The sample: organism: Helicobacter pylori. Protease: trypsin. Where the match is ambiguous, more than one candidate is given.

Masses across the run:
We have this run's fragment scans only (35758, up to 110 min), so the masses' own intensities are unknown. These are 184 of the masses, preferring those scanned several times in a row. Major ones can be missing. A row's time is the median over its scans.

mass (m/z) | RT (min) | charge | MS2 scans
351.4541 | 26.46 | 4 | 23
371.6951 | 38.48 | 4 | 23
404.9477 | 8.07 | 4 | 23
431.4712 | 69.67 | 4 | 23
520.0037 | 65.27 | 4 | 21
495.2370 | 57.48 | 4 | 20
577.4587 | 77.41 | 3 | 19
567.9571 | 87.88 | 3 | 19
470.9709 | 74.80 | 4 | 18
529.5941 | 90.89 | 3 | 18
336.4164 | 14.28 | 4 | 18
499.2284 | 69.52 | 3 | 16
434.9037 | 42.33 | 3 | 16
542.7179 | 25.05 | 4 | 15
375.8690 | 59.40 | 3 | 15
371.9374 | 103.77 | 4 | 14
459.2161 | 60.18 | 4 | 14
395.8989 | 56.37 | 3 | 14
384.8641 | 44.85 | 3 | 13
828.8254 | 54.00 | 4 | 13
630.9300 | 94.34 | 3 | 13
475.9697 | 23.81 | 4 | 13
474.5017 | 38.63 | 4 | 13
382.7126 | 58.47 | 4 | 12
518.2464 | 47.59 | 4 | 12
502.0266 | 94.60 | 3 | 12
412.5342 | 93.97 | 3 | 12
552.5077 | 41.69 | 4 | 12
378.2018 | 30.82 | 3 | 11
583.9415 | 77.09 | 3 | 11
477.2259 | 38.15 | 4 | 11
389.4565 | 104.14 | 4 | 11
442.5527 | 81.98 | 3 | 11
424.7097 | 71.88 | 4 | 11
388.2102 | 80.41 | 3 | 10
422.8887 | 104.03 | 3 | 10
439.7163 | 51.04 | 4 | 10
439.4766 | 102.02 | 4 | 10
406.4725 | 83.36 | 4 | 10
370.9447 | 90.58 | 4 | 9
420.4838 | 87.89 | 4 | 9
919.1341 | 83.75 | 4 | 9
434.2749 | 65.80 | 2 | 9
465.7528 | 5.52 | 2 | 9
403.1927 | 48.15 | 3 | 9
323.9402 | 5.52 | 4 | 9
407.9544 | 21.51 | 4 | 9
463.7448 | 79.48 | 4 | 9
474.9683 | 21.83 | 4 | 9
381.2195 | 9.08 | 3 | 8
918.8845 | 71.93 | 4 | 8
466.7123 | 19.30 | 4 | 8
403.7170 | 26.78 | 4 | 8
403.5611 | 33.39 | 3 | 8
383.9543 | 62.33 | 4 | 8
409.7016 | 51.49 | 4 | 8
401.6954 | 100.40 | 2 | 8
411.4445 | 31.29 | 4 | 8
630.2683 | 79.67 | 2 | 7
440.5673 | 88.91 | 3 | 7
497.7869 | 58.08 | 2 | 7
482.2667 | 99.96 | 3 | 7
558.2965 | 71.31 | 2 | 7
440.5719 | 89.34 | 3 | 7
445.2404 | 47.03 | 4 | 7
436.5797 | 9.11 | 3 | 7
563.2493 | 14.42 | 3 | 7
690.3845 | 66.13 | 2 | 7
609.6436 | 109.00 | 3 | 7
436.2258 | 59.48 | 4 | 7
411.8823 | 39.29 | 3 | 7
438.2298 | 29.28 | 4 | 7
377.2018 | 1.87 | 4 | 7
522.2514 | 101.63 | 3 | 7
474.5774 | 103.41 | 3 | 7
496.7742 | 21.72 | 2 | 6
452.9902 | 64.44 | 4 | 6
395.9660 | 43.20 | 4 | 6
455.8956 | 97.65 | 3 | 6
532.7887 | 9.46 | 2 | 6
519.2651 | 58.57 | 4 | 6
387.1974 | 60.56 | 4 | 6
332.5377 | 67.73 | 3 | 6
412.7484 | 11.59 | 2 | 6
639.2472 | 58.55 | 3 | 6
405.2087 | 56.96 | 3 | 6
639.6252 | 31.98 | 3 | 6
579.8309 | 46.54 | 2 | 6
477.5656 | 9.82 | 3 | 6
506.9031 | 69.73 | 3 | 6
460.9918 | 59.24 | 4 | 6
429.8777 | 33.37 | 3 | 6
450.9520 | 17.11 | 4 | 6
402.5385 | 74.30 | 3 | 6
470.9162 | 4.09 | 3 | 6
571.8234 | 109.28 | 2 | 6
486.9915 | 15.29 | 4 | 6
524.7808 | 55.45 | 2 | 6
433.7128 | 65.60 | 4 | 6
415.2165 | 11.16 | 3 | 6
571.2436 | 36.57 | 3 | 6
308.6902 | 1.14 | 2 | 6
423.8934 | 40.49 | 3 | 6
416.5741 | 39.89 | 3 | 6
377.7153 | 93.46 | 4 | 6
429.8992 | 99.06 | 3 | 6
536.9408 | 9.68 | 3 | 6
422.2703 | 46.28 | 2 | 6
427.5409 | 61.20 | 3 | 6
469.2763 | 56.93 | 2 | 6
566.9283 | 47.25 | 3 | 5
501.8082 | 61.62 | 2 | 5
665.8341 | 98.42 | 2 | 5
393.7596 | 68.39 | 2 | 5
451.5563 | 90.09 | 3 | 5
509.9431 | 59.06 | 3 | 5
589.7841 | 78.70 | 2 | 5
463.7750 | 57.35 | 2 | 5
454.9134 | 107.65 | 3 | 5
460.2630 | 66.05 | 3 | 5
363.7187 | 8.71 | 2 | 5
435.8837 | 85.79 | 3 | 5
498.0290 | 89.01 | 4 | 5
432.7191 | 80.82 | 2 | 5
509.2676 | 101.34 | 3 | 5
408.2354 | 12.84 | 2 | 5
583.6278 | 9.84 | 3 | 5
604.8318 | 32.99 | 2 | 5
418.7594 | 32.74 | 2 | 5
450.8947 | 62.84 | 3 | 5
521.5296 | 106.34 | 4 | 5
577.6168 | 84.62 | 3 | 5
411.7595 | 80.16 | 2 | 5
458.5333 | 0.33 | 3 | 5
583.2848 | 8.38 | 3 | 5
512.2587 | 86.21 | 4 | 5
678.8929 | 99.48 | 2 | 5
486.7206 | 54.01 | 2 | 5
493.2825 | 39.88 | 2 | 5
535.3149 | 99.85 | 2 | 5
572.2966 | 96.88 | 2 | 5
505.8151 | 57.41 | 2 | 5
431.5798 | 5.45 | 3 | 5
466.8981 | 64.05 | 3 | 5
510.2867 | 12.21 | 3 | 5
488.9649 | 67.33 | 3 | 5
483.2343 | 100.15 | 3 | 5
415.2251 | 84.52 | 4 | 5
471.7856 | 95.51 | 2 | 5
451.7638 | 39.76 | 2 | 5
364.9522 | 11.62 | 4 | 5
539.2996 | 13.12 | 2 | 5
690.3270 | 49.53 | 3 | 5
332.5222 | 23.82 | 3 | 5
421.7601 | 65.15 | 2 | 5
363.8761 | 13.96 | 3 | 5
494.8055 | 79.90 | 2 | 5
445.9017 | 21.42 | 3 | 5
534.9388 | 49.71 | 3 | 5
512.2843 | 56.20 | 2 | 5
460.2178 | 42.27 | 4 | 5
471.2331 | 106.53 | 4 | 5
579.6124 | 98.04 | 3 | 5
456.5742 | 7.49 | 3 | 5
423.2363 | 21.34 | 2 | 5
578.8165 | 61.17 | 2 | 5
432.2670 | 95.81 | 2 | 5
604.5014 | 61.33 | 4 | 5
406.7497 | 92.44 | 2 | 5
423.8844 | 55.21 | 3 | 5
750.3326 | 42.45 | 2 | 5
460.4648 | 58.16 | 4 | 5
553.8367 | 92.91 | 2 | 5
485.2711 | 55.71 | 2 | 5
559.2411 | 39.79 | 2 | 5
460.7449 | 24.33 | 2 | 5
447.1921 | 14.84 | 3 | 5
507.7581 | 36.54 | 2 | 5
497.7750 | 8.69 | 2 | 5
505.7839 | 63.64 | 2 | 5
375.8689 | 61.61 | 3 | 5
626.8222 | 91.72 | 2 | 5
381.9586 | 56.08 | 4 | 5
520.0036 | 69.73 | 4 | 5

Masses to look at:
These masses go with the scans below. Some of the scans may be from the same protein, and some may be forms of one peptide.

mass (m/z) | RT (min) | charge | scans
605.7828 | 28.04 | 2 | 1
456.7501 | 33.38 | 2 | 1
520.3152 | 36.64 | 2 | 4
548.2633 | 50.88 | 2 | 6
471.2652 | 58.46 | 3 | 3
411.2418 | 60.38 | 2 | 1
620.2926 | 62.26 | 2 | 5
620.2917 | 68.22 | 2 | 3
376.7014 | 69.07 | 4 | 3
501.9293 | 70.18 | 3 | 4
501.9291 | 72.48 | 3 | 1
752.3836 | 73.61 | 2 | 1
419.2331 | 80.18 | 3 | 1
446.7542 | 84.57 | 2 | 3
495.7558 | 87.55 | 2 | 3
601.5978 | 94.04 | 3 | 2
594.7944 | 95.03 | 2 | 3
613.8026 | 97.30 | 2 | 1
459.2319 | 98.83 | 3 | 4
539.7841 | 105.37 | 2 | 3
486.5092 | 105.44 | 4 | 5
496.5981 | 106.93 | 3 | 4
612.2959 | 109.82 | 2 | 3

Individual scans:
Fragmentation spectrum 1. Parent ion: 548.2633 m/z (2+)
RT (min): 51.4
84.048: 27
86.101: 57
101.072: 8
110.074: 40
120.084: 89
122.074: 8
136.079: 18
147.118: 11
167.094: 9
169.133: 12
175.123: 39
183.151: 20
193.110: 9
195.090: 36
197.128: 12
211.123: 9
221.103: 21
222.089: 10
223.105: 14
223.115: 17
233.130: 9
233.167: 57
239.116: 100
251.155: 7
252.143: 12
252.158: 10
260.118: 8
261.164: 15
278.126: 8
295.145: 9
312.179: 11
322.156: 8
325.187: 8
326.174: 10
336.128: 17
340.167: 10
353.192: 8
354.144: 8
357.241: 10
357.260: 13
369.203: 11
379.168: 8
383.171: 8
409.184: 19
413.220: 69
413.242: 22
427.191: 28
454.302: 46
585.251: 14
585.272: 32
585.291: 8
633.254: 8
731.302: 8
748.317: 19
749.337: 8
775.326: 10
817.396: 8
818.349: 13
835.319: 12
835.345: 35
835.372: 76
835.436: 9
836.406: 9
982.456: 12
Peptide call: LFSYGDTHR (secure, 98%)
Protein: Catalase (katA, P77872)
Peaks accounted for: y7 (835.37), y3 (413.22), a2 (233.17), H immonium (110.07), y5 (585.27), y7-H2O++ (409.18), b2 (261.16), y7-NH3 (818.35), y8 (982.46), y2 (312.18), internal-DTH (354.14), y6-NH3 (731.30)

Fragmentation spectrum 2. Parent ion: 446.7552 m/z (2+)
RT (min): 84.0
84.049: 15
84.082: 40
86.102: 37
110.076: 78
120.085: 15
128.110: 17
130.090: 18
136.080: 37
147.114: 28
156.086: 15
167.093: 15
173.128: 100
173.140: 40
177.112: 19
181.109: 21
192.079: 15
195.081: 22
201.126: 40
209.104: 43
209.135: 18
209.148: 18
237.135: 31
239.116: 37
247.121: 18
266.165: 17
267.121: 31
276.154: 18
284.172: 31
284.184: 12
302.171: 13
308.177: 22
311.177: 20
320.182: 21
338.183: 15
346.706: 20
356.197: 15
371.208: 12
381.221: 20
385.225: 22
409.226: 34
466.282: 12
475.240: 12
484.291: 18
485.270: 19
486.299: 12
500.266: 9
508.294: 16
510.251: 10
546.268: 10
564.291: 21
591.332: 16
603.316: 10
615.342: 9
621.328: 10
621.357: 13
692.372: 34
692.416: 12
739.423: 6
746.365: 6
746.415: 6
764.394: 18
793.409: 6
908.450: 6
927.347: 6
Peptide call: SLAHVTHK (secure, 99%)
Protein: Catalase (katA, P77872)
Peaks accounted for: a2 (173.13), K-NH3 immonium (84.08), b2 (201.13), y6 (692.37), b4 (409.23), y2 (284.17), y1 (147.11), y3 (385.23), internal-AHV (308.18), y5++ (311.18), y6++ (346.71), y1-NH3 (130.09), y4 (484.29), y2-H2O (266.17), b6-H2O (591.33), b5 (508.29), y6-NH3++ (338.18), y5 (621.36), y5-H2O++ (302.17), y4-H2O (466.28), b7 (746.42)

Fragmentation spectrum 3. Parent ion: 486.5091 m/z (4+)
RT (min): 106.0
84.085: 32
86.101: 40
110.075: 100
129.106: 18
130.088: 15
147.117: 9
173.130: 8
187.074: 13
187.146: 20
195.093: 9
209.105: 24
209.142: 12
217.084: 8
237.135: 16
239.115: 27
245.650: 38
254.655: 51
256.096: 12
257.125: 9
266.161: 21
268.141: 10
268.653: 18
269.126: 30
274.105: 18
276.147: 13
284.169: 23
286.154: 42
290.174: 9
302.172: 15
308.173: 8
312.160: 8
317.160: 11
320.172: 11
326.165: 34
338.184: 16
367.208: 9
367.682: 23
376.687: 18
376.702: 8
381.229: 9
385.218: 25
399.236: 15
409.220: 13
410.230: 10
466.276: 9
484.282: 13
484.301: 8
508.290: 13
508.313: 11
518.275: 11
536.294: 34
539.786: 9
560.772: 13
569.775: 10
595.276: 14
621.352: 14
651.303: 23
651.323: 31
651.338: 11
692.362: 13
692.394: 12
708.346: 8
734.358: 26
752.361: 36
Compared with scan 2, this peptide measures about 1050.51 Da heavier. Recurring here: scan 2's y2, y3, y4 and y5.
Peptide call: ERLHDTIGESLAHVTHK (secure, 99%)
Protein: Catalase (katA, P77872)
Peaks accounted for: b2 (286.15), b6 (752.36), b4 (536.29), b5++ (326.17), b5 (651.32), b2-NH3 (269.13), internal-TH (239.12), b6-H2O (734.36), y3 (385.22), internal-AH (209.11), y2 (284.17), b6-H2O++ (367.68), y2-H2O (266.16), b6++ (376.69), b4++ (268.65), internal-GES (274.11), internal-HV (237.14), y6-NH3++ (338.18), y5-H2O++ (302.17), y1-NH3 (130.09), b3 (399.24), y5 (621.35), internal-SLAH (409.22), b10-H2O++ (560.77), y4 (484.28), internal-HV-CO (209.14), y6 (692.39), b5-H2O++ (317.16), b4-H2O (518.28), b2-H2O (268.14), b10++ (569.78), y3-H2O (367.21), b3-H2O (381.23), y4-H2O (466.28), y10++ (539.79), internal-AHV (308.17), internal-DT (217.08)

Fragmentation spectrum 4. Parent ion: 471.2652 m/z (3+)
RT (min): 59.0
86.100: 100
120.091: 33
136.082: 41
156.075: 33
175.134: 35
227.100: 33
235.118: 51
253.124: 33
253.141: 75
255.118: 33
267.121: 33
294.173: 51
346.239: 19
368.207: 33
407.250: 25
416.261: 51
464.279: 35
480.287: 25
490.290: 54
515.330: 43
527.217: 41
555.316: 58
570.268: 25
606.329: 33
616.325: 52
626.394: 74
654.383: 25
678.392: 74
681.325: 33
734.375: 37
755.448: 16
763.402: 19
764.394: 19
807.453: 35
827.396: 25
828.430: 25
Peptide call: RHLTPEYVIQR (uncertain, 50%) or RHITPEYVIQR (uncertain, 50%)
Protein: Lipoprotein (HG562_02740, A0AAE7TS54)
Peaks accounted for under the best match: y5 (678.39), b9++ (555.32), b4-H2O (490.29), b2 (294.17), y3 (416.26), y4 (515.33), b3 (407.25)

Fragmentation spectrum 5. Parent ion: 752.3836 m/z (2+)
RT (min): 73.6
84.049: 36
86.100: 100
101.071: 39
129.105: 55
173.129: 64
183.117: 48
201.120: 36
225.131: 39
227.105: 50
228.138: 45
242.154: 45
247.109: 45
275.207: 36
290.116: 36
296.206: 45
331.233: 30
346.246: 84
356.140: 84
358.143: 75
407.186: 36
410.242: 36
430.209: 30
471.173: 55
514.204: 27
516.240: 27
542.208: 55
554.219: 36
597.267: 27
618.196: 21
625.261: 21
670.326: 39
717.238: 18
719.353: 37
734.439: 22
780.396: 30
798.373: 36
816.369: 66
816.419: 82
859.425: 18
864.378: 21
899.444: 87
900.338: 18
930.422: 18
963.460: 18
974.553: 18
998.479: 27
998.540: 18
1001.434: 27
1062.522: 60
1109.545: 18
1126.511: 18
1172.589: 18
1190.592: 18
Peptide call: LSIQVM(+15.99)PEEDAKK (secure, 99%)
Protein: Catalase (katA, P77872)
Peaks accounted for: y3 (346.25), y7 (816.42), a2 (173.13), y9 (1062.52), internal-PEED (471.17), b2-H2O (183.12), Q immonium (101.07), b12-H2O++ (670.33), y6 (719.35), b2 (201.12), y2 (275.21), y10-H2O (1172.59), y8 (963.46), y10 (1190.59)

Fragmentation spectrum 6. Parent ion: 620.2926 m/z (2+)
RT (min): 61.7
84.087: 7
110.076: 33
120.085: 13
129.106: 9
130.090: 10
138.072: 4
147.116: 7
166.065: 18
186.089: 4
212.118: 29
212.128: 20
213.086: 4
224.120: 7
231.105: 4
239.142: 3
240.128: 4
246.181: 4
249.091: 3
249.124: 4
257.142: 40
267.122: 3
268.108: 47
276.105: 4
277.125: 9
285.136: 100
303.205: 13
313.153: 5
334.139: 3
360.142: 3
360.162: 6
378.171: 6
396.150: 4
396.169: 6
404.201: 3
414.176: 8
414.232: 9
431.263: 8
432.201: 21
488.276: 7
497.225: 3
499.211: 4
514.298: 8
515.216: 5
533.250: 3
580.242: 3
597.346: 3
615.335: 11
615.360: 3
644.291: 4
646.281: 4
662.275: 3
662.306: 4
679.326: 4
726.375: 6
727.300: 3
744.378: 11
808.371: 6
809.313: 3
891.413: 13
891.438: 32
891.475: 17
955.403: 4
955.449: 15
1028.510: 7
Peptide call: FHFETM(+15.99)QGVK (secure, 99%)
Protein: a variant or close relative of Catalase (katA, P77872)
Peaks accounted for: b2 (285.14), a2 (257.14), b3 (432.20), y8 (955.45), y3 (303.21), y4-NH3 (414.23), internal-HFE (414.18), y4 (431.26), y5-CH4SO (514.30), y9-CH4SO (1028.51), y7 (808.37), b6-H2O++ (396.17), y2 (246.18), b5 (662.31), b5-H2O (644.29), b2-H2O (267.12), a3 (404.20), b6 (809.31)

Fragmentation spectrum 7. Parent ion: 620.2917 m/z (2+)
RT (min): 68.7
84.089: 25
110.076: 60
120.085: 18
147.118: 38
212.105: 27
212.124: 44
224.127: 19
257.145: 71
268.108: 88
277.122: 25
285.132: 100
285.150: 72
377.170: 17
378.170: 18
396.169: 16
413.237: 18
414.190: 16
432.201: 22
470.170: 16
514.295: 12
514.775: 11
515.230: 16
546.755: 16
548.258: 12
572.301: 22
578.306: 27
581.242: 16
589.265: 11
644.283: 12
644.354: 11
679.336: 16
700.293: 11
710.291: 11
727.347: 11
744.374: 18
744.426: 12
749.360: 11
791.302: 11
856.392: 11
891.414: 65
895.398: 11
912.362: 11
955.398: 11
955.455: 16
The same precursor as scan 6, but 7 min later. The peaks in common include that scan's b2, b3 and y8.
Peptide call: FHFETM(+15.99)QGVK (secure, 99%)
Protein: a variant or close relative of Catalase (katA, P77872)
Peaks accounted for: b2 (285.13), a2 (257.15), y5 (578.31), b3 (432.20), b3-H2O (414.19), b6-H2O++ (396.17), y9++ (546.76), y6 (679.34), y8 (955.46), b5-H2O (644.28), y5-CH4SO (514.30), b6-H2O (791.30)

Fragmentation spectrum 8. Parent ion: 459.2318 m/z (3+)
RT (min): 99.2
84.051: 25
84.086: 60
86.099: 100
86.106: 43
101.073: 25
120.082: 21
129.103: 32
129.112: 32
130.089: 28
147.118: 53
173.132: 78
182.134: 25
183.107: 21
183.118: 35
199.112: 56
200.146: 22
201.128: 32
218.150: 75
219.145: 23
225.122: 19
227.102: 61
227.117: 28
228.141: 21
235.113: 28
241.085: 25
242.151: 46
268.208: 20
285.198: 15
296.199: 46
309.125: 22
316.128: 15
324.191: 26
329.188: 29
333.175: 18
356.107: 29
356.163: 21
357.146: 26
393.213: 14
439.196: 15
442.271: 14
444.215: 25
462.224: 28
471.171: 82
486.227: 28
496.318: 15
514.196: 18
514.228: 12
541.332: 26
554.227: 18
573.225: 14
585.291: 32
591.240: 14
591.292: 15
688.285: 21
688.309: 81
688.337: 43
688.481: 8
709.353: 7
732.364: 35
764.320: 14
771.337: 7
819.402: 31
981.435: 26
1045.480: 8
Peptide call: LSIQVM(+15.99)PEEDAK (secure, 99%)
Protein: Catalase (katA, P77872)
Peaks accounted for: internal-PEED (471.17), y6 (688.31), a2 (173.13), y2 (218.15), b3-H2O (296.20), precursor++ (688.34), y1-H2O (129.10), y1-NH3 (130.09), y4 (462.22), b5 (541.33), y4-H2O (444.22), y3 (333.18), b4 (442.27)

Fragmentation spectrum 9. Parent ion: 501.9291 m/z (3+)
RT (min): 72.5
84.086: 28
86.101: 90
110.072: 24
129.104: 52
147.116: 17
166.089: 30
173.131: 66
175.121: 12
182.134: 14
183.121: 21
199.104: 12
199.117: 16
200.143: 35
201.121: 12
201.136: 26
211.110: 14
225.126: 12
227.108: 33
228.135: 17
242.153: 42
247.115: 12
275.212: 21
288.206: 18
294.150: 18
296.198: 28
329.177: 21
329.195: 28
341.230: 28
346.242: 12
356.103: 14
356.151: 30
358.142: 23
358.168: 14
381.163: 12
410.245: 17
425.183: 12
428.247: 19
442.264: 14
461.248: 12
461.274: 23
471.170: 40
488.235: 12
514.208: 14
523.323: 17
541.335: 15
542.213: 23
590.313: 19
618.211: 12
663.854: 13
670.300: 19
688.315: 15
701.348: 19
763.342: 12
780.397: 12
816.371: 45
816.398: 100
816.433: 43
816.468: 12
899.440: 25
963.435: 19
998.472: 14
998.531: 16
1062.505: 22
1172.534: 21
The same neutral mass as scan 5, at another charge. The peaks in common include that scan's b2, y2, y3 and y9.
Peptide call: LSIQVM(+15.99)PEEDAKK (secure, 99%)
Protein: Catalase (katA, P77872)
Peaks accounted for: y7 (816.40), a2 (173.13), internal-PEED (471.17), b3-H2O (296.20), y8-CH4SO (899.44), y4 (461.27), y9 (1062.51), y2 (275.21), y5 (590.31), y6-H2O (701.35), y8 (963.44), internal-SIQV (428.25), internal-PEEDAK (670.30), y1 (147.12), b5-H2O (523.32), b5 (541.34), b4 (442.26), b2 (201.12), y3 (346.24)

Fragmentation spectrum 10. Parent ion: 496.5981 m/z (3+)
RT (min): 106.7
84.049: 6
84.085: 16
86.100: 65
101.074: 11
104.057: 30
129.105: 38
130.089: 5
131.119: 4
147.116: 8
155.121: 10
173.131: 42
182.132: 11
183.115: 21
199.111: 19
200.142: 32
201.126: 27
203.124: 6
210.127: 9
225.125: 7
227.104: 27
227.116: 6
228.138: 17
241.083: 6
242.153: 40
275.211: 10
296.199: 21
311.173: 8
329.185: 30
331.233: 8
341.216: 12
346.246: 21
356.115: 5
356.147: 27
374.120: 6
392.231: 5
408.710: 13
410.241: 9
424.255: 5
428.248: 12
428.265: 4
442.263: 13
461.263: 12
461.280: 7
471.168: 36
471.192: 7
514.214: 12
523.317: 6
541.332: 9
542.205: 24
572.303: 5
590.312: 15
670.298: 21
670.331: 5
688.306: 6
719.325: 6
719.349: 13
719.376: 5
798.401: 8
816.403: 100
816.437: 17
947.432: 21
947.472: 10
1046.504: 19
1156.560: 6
Compared with scan 5, this peptide measures about 15.98 Da lighter. The peaks in common include scan 5's b2, y2, y3, y6 and y7.
Peptide call: LSIQVMPEEDAKK (secure, 99%)
Protein: Catalase (katA, P77872)
Peaks accounted for: y7 (816.40), a2 (173.13), internal-PEED (471.17), b2 (201.13), internal-PEEDA (542.21), y8 (947.43), b2-H2O (183.12), b3-H2O (296.20), y3 (346.25), internal-PEEDAK (670.30), y9 (1046.50), y5 (590.31), y7++ (408.71), b4 (442.26), y6 (719.35), internal-IQV (341.22), internal-SIQV (428.25), y2 (275.21), b5 (541.33), y7-H2O (798.40), y4 (461.28), y10-H2O (1156.56), b5-H2O (523.32), internal-EED (374.12), y5-H2O (572.30), b4-H2O (424.26)

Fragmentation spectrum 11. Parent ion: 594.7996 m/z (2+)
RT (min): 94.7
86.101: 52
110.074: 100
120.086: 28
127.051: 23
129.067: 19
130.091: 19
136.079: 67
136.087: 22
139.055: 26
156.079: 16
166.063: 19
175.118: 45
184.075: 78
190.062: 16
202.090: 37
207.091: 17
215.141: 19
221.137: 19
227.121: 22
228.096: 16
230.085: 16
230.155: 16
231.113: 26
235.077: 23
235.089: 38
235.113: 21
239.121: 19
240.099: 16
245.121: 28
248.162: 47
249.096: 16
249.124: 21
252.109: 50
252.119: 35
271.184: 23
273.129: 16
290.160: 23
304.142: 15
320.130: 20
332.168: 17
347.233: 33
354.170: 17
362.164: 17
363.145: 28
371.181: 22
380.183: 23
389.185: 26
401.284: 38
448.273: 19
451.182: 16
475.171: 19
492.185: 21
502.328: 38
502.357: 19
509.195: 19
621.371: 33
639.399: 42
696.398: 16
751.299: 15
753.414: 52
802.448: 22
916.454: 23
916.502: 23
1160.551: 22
Peptide call: GSGAYGTFTVTK (probable, 90%)
Protein: Catalase (katA, P77872)
Peaks accounted for: b3-H2O (184.08), Y immonium (136.08), y7 (753.41), y2 (248.16), y3 (347.23), b2-H2O (127.05), y8 (916.50), y4 (448.27), y2-H2O (230.16), y6 (696.40)

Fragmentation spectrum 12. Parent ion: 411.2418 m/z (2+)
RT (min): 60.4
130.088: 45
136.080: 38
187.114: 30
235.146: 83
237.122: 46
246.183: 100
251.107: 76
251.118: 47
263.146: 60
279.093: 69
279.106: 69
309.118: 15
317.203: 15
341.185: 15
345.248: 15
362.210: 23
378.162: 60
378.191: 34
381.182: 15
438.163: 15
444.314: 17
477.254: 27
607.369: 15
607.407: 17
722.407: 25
Peptide call: VDYVVVK (probable, 95%)
Protein: GMP reductase (guaC, A0A7K1P278)
Peaks accounted for: y2 (246.18), b3 (378.16), y1-NH3 (130.09), y6 (722.41), y4 (444.31), y3 (345.25)

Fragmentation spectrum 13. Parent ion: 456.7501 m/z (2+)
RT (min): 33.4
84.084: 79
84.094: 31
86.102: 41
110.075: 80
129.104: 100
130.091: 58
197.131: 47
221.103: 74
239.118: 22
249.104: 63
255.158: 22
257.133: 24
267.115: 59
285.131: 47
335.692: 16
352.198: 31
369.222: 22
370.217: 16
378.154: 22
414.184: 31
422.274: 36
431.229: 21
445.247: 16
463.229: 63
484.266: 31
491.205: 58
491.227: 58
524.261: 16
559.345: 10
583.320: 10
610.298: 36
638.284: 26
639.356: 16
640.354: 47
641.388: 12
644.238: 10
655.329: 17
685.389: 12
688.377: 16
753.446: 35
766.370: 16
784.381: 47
Peptide call: (-17.03)-QLEHFKK (probable, 90%)
Protein: Catalase (katA, P77872)
Peaks accounted for: a4 (463.23), b4 (491.23), a2 (197.13), y3 (422.27), a5 (610.30), b5 (638.28), y5-H2O++ (335.69), y5 (688.38), y4 (559.35)

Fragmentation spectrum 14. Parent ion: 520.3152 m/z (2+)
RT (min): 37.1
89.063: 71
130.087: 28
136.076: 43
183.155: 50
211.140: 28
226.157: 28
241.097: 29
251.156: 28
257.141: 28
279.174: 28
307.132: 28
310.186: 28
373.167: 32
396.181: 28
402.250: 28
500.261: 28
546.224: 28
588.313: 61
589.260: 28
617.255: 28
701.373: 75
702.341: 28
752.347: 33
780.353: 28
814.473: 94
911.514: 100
Peptide call: KPIIADGGIR (probable, 90%)
Protein: GMP reductase (guaC, A0A7K1P278)
Peaks accounted for: y9 (911.51), y8 (814.47), y6 (588.31), b2 (226.16), y4 (402.25)

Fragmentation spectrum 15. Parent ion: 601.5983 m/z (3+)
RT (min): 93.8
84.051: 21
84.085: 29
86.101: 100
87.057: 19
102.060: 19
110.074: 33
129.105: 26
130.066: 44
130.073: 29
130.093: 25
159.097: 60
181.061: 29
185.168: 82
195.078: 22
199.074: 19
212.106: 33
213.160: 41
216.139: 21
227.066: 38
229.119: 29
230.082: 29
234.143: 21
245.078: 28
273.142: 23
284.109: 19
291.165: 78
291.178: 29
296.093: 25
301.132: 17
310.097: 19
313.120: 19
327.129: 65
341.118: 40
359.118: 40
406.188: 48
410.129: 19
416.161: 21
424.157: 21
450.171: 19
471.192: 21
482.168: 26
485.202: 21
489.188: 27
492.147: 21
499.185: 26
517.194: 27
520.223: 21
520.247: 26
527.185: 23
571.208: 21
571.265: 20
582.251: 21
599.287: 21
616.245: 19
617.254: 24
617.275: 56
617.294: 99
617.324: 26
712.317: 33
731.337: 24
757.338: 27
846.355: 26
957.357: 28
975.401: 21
Peptide call: LVEDNWAEDNPNDGSK (secure, 99%)
Protein: Putative nickel-responsive regulator (BIZ48_04445, A0A0L6D1J6)
Peaks accounted for: y6 (617.29), a2 (185.17), y3 (291.17), internal-DNP (327.13), y4 (406.19), b2 (213.16), internal-EDN (359.12), b6 (757.34), y8 (846.36), y7 (731.34), y2-H2O (216.14), y2 (234.14), y6-H2O (599.29), y9 (975.40), b5 (571.27)

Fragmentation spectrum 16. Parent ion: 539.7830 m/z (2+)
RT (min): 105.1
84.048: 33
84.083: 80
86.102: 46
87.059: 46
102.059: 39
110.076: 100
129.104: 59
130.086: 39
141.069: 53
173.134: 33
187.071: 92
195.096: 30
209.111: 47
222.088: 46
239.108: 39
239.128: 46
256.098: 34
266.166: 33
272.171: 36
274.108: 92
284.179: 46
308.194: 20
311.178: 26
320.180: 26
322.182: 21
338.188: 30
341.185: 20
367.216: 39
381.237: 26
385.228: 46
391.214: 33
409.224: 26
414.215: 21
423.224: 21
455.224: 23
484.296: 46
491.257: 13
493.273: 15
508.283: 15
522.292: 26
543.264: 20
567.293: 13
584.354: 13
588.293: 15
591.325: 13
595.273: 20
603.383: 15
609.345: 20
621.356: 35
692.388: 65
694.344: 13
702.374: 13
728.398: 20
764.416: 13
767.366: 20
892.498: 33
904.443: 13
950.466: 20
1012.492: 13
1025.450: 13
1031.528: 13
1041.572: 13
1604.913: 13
Compared with scan 2, the neutral mass is about 186.06 Da heavier. Shared peaks include scan 2's y4, y5, y5++ and y6. Shifted by that mass: scan 2's b4 to 595.27 (b6 here), b5 to 694.34 (b7 here).
Peptide call: GESLAHVTHK (secure, 99%)
Protein: Catalase (katA, P77872)
Peaks accounted for: b2 (187.07), b3 (274.11), K-NH3 immonium (84.08), y6 (692.39), y1-H2O (129.10), y4 (484.30), y3-H2O (367.22), y1-NH3 (130.09), y5 (621.36), b3-H2O (256.10), y8 (892.50), y6-NH3++ (338.19), y5++ (311.18), internal-SLAH (409.22), b6 (595.27), a6 (567.29), b7 (694.34)

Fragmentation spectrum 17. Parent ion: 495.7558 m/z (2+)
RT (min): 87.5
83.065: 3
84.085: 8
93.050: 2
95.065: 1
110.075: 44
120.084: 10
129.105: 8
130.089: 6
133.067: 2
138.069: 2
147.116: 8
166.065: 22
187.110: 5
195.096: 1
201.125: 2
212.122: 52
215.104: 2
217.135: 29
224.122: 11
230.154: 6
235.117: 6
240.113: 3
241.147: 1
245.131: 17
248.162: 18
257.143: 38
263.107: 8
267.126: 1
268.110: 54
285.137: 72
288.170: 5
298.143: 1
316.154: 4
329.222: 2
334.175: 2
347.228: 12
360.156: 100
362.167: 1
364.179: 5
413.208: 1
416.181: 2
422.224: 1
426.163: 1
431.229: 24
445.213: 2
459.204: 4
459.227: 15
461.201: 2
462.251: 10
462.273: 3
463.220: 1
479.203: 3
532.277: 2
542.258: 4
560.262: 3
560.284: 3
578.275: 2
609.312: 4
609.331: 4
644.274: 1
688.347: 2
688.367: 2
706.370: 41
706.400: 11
Peptide call: FHPFDVTK (secure, 99%)
Protein: Catalase (katA, P77872)
Peaks accounted for: internal-PFD (360.16), b2 (285.14), y6 (706.37), a2 (257.14), y2 (248.16), internal-PFDV (459.23), y3 (347.23), y4 (462.25), y2-H2O (230.15), b3-H2O (364.18), y5 (609.33), y3-H2O (329.22), y6-H2O (688.37), b5 (644.27), y7++ (422.22), internal-FDVT (463.22), y7-H2O++ (413.21), b2-H2O (267.13)

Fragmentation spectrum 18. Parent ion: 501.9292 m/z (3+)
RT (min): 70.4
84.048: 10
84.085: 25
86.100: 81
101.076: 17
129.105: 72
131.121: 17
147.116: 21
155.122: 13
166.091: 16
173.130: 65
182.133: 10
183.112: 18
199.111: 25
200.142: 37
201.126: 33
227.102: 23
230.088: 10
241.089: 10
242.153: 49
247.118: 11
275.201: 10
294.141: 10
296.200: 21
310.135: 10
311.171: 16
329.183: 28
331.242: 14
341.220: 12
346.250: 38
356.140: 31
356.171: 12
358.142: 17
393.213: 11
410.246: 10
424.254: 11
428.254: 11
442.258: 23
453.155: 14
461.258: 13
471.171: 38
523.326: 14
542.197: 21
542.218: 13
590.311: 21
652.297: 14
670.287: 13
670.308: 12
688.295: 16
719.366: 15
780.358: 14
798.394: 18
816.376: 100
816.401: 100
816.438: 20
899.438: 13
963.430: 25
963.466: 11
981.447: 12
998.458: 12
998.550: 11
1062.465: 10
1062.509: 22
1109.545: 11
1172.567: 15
Same precursor as scan 9, but 2 min earlier. Recurring here: that scan's b2, b4, y3, y5, y7, y8 and y9.
Peptide call: LSIQVM(+15.99)PEEDAKK (secure, 99%)
Protein: Catalase (katA, P77872)
Peaks accounted for: y7 (816.40), a2 (173.13), internal-PEED (471.17), y3 (346.25), b2 (201.13), internal-SIQ (329.18), y8 (963.43), b4 (442.26), y9 (1062.51), b3-H2O (296.20), y5 (590.31), b2-H2O (183.11), y7-H2O (798.39), internal-SIQ-H2O (311.17), y6 (719.37), y10-H2O (1172.57), b5-H2O (523.33), y8-CH4SO (899.44), b4-H2O (424.25)

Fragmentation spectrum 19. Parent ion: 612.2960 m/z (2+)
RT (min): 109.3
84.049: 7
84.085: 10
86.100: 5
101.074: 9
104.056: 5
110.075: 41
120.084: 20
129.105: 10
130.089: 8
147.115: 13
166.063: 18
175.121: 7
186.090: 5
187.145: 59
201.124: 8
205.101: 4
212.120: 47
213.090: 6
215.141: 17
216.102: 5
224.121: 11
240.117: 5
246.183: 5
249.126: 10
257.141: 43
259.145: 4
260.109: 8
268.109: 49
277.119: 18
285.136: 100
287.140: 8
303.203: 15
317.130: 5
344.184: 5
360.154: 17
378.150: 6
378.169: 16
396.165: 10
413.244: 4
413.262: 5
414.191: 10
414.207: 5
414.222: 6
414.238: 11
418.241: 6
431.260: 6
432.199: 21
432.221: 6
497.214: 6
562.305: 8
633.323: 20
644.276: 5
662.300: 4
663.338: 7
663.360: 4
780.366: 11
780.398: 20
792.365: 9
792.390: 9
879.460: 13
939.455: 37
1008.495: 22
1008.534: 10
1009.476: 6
Relative to scan 7, the neutral mass is about 15.99 Da lighter. Shared peaks include scan 7's b2 and b3. Shifted by that mass: scan 7's y5 to 562.31, y6 to 663.36, y8 to 939.46.
Peptide call: FHFETMQGVK (secure, 99%)
Protein: a variant or close relative of Catalase (katA, P77872)
Peaks accounted for: b2 (285.14), a2 (257.14), y8 (939.46), b3 (432.20), internal-FET-H2O (360.15), internal-FET (378.17), y3 (303.20), y1 (147.12), y4-NH3 (414.24), b3-H2O (414.19), y7 (792.39), y5 (562.31), y4 (431.26), b5-H2O (644.28), internal-MQG (317.13), y2 (246.18), y6 (663.36), b5 (662.30)

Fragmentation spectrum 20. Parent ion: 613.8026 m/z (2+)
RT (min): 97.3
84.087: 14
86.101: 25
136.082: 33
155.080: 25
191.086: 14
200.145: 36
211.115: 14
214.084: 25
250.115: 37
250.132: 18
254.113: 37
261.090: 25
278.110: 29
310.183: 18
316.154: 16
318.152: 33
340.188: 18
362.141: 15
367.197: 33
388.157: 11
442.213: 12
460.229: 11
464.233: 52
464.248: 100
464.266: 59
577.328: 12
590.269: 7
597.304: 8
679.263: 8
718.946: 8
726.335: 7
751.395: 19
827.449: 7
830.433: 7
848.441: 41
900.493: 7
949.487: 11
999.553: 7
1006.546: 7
Peptide call: NYTPSSLPGYK (secure, 99%)
Protein: Catalase (katA, P77872)
Peaks accounted for: y4 (464.25), y8 (848.44), a2 (250.12), y3 (367.20), b2 (278.11), y7 (751.40), y5 (577.33), y9 (949.49), y8-H2O (830.43)

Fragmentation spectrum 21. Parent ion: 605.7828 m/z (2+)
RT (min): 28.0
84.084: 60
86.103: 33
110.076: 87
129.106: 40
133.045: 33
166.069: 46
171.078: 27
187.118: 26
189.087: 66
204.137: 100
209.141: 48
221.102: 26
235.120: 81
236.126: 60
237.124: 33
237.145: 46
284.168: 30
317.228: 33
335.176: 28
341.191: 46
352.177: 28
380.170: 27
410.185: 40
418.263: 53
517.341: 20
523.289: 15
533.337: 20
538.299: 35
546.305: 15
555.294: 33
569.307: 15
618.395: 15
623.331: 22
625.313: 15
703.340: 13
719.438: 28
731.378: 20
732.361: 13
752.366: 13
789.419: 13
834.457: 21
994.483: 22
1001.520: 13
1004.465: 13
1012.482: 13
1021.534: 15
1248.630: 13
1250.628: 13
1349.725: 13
Peptide call: SEC(+57.02)DTTVTLGK (secure, 99%)
Protein: GMP reductase (guaC, A0A7K1P278)
Peaks accounted for: y2 (204.14), a2 (189.09), y4 (418.26), C(cam) immonium (133.05), y7 (719.44), y9 (994.48), y8 (834.46), y5 (517.34), y6 (618.40)

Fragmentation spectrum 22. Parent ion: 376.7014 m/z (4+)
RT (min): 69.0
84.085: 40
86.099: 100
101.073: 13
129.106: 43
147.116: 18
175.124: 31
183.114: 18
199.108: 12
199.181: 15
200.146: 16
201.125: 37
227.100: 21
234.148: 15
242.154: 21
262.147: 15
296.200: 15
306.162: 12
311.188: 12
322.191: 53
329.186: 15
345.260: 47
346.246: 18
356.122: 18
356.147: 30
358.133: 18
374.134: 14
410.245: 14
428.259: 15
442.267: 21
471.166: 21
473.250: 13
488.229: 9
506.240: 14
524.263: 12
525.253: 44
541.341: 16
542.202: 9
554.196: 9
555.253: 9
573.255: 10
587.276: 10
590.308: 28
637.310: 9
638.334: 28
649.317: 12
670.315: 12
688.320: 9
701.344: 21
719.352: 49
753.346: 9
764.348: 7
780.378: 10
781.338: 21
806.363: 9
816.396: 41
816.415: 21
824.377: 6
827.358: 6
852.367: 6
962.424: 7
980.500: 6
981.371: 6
Same neutral mass as scan 18, in a different charge state. Recurring here: scan 18's b2, b4, y3, y5, y6 and y7.
Peptide call: LSIQVM(+15.99)PEEDAKK (secure, 99%)
Protein: Catalase (katA, P77872)
Peaks accounted for: L/I immonium (86.10), y6 (719.35), b2 (201.13), internal-PEE (356.15), y5 (590.31), b4 (442.27), y6-H2O (701.34), y7 (816.42), b2-H2O (183.11), y3 (346.25), b5 (541.34), b3-H2O (296.20), internal-SIQ (329.19), Q immonium (101.07), y10-NH3++ (587.28)

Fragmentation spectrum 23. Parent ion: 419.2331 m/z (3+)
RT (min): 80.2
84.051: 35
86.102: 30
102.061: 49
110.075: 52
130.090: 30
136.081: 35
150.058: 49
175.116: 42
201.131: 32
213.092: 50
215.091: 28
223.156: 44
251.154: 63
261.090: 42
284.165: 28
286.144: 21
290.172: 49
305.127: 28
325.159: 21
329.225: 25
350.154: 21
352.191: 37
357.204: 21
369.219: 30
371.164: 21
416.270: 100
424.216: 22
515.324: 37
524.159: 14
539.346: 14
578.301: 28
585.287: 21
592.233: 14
Peptide call: HLTPEYVIQR (uncertain, 45%) or HITPEYVIQR (uncertain, 45%)
Protein: Lipoprotein (HG562_02740, A0AAE7TS54)
Peaks accounted for under the best match: b2 (251.15), a2 (223.16), y1 (175.12), b3 (352.19), y4 (515.32), b5 (578.30), y2-NH3 (286.14)

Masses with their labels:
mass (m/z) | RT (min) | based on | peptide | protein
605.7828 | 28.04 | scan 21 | SEC(+57.02)DTTVTLGK | guaC
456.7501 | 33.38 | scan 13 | (-17.03)-QLEHFKK | katA
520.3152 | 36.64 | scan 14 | KPIIADGGIR | guaC
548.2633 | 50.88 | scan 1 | LFSYGDTHR | katA
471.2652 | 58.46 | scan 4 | RHLTPEYVIQR (I or L uncertain) | Lipoprotein (A0AAE7TS54)
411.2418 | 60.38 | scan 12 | VDYVVVK | guaC
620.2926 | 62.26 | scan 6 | FHFETM(+15.99)QGVK | a variant or close relative of katA
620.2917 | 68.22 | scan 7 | FHFETM(+15.99)QGVK | a variant or close relative of katA
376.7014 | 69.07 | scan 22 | LSIQVM(+15.99)PEEDAKK | katA
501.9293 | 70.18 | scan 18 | LSIQVM(+15.99)PEEDAKK | katA
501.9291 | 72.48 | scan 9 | LSIQVM(+15.99)PEEDAKK | katA
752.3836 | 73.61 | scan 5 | LSIQVM(+15.99)PEEDAKK | katA
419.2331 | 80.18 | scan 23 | HLTPEYVIQR (I or L uncertain) | Lipoprotein (A0AAE7TS54)
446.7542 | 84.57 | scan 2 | SLAHVTHK | katA
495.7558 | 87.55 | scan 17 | FHPFDVTK | katA
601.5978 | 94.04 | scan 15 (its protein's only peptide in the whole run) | LVEDNWAEDNPNDGSK | Putative nickel-responsive regulator (A0A0L6D1J6) (rests on one peptide)
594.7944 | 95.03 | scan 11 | GSGAYGTFTVTK | katA
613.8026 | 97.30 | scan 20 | NYTPSSLPGYK | katA
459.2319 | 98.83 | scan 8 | LSIQVM(+15.99)PEEDAK | katA
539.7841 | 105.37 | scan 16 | GESLAHVTHK | katA
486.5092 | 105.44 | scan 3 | ERLHDTIGESLAHVTHK | katA
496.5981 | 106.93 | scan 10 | LSIQVMPEEDAKK | katA
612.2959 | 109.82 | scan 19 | FHFETMQGVK | a variant or close relative of katA

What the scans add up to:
- Scans 1, 2, 3, 5, 6, 7, 8, 9, 10, 11, 13, 16, 17, 18, 19, 20 and 22: 11 peptides of Catalase (katA, P77872) or of its close relatives.
- Scans 4 and 23: 2 peptides of Lipoprotein (HG562_02740, A0AAE7TS54). These scans cover residues 144-154 of its 205 residues.
- Scans 12, 14 and 21: 3 peptides of GMP reductase (guaC, A0A7K1P278). These scans cover residues 24-34, 203-212 and 312-318 of its 327 residues.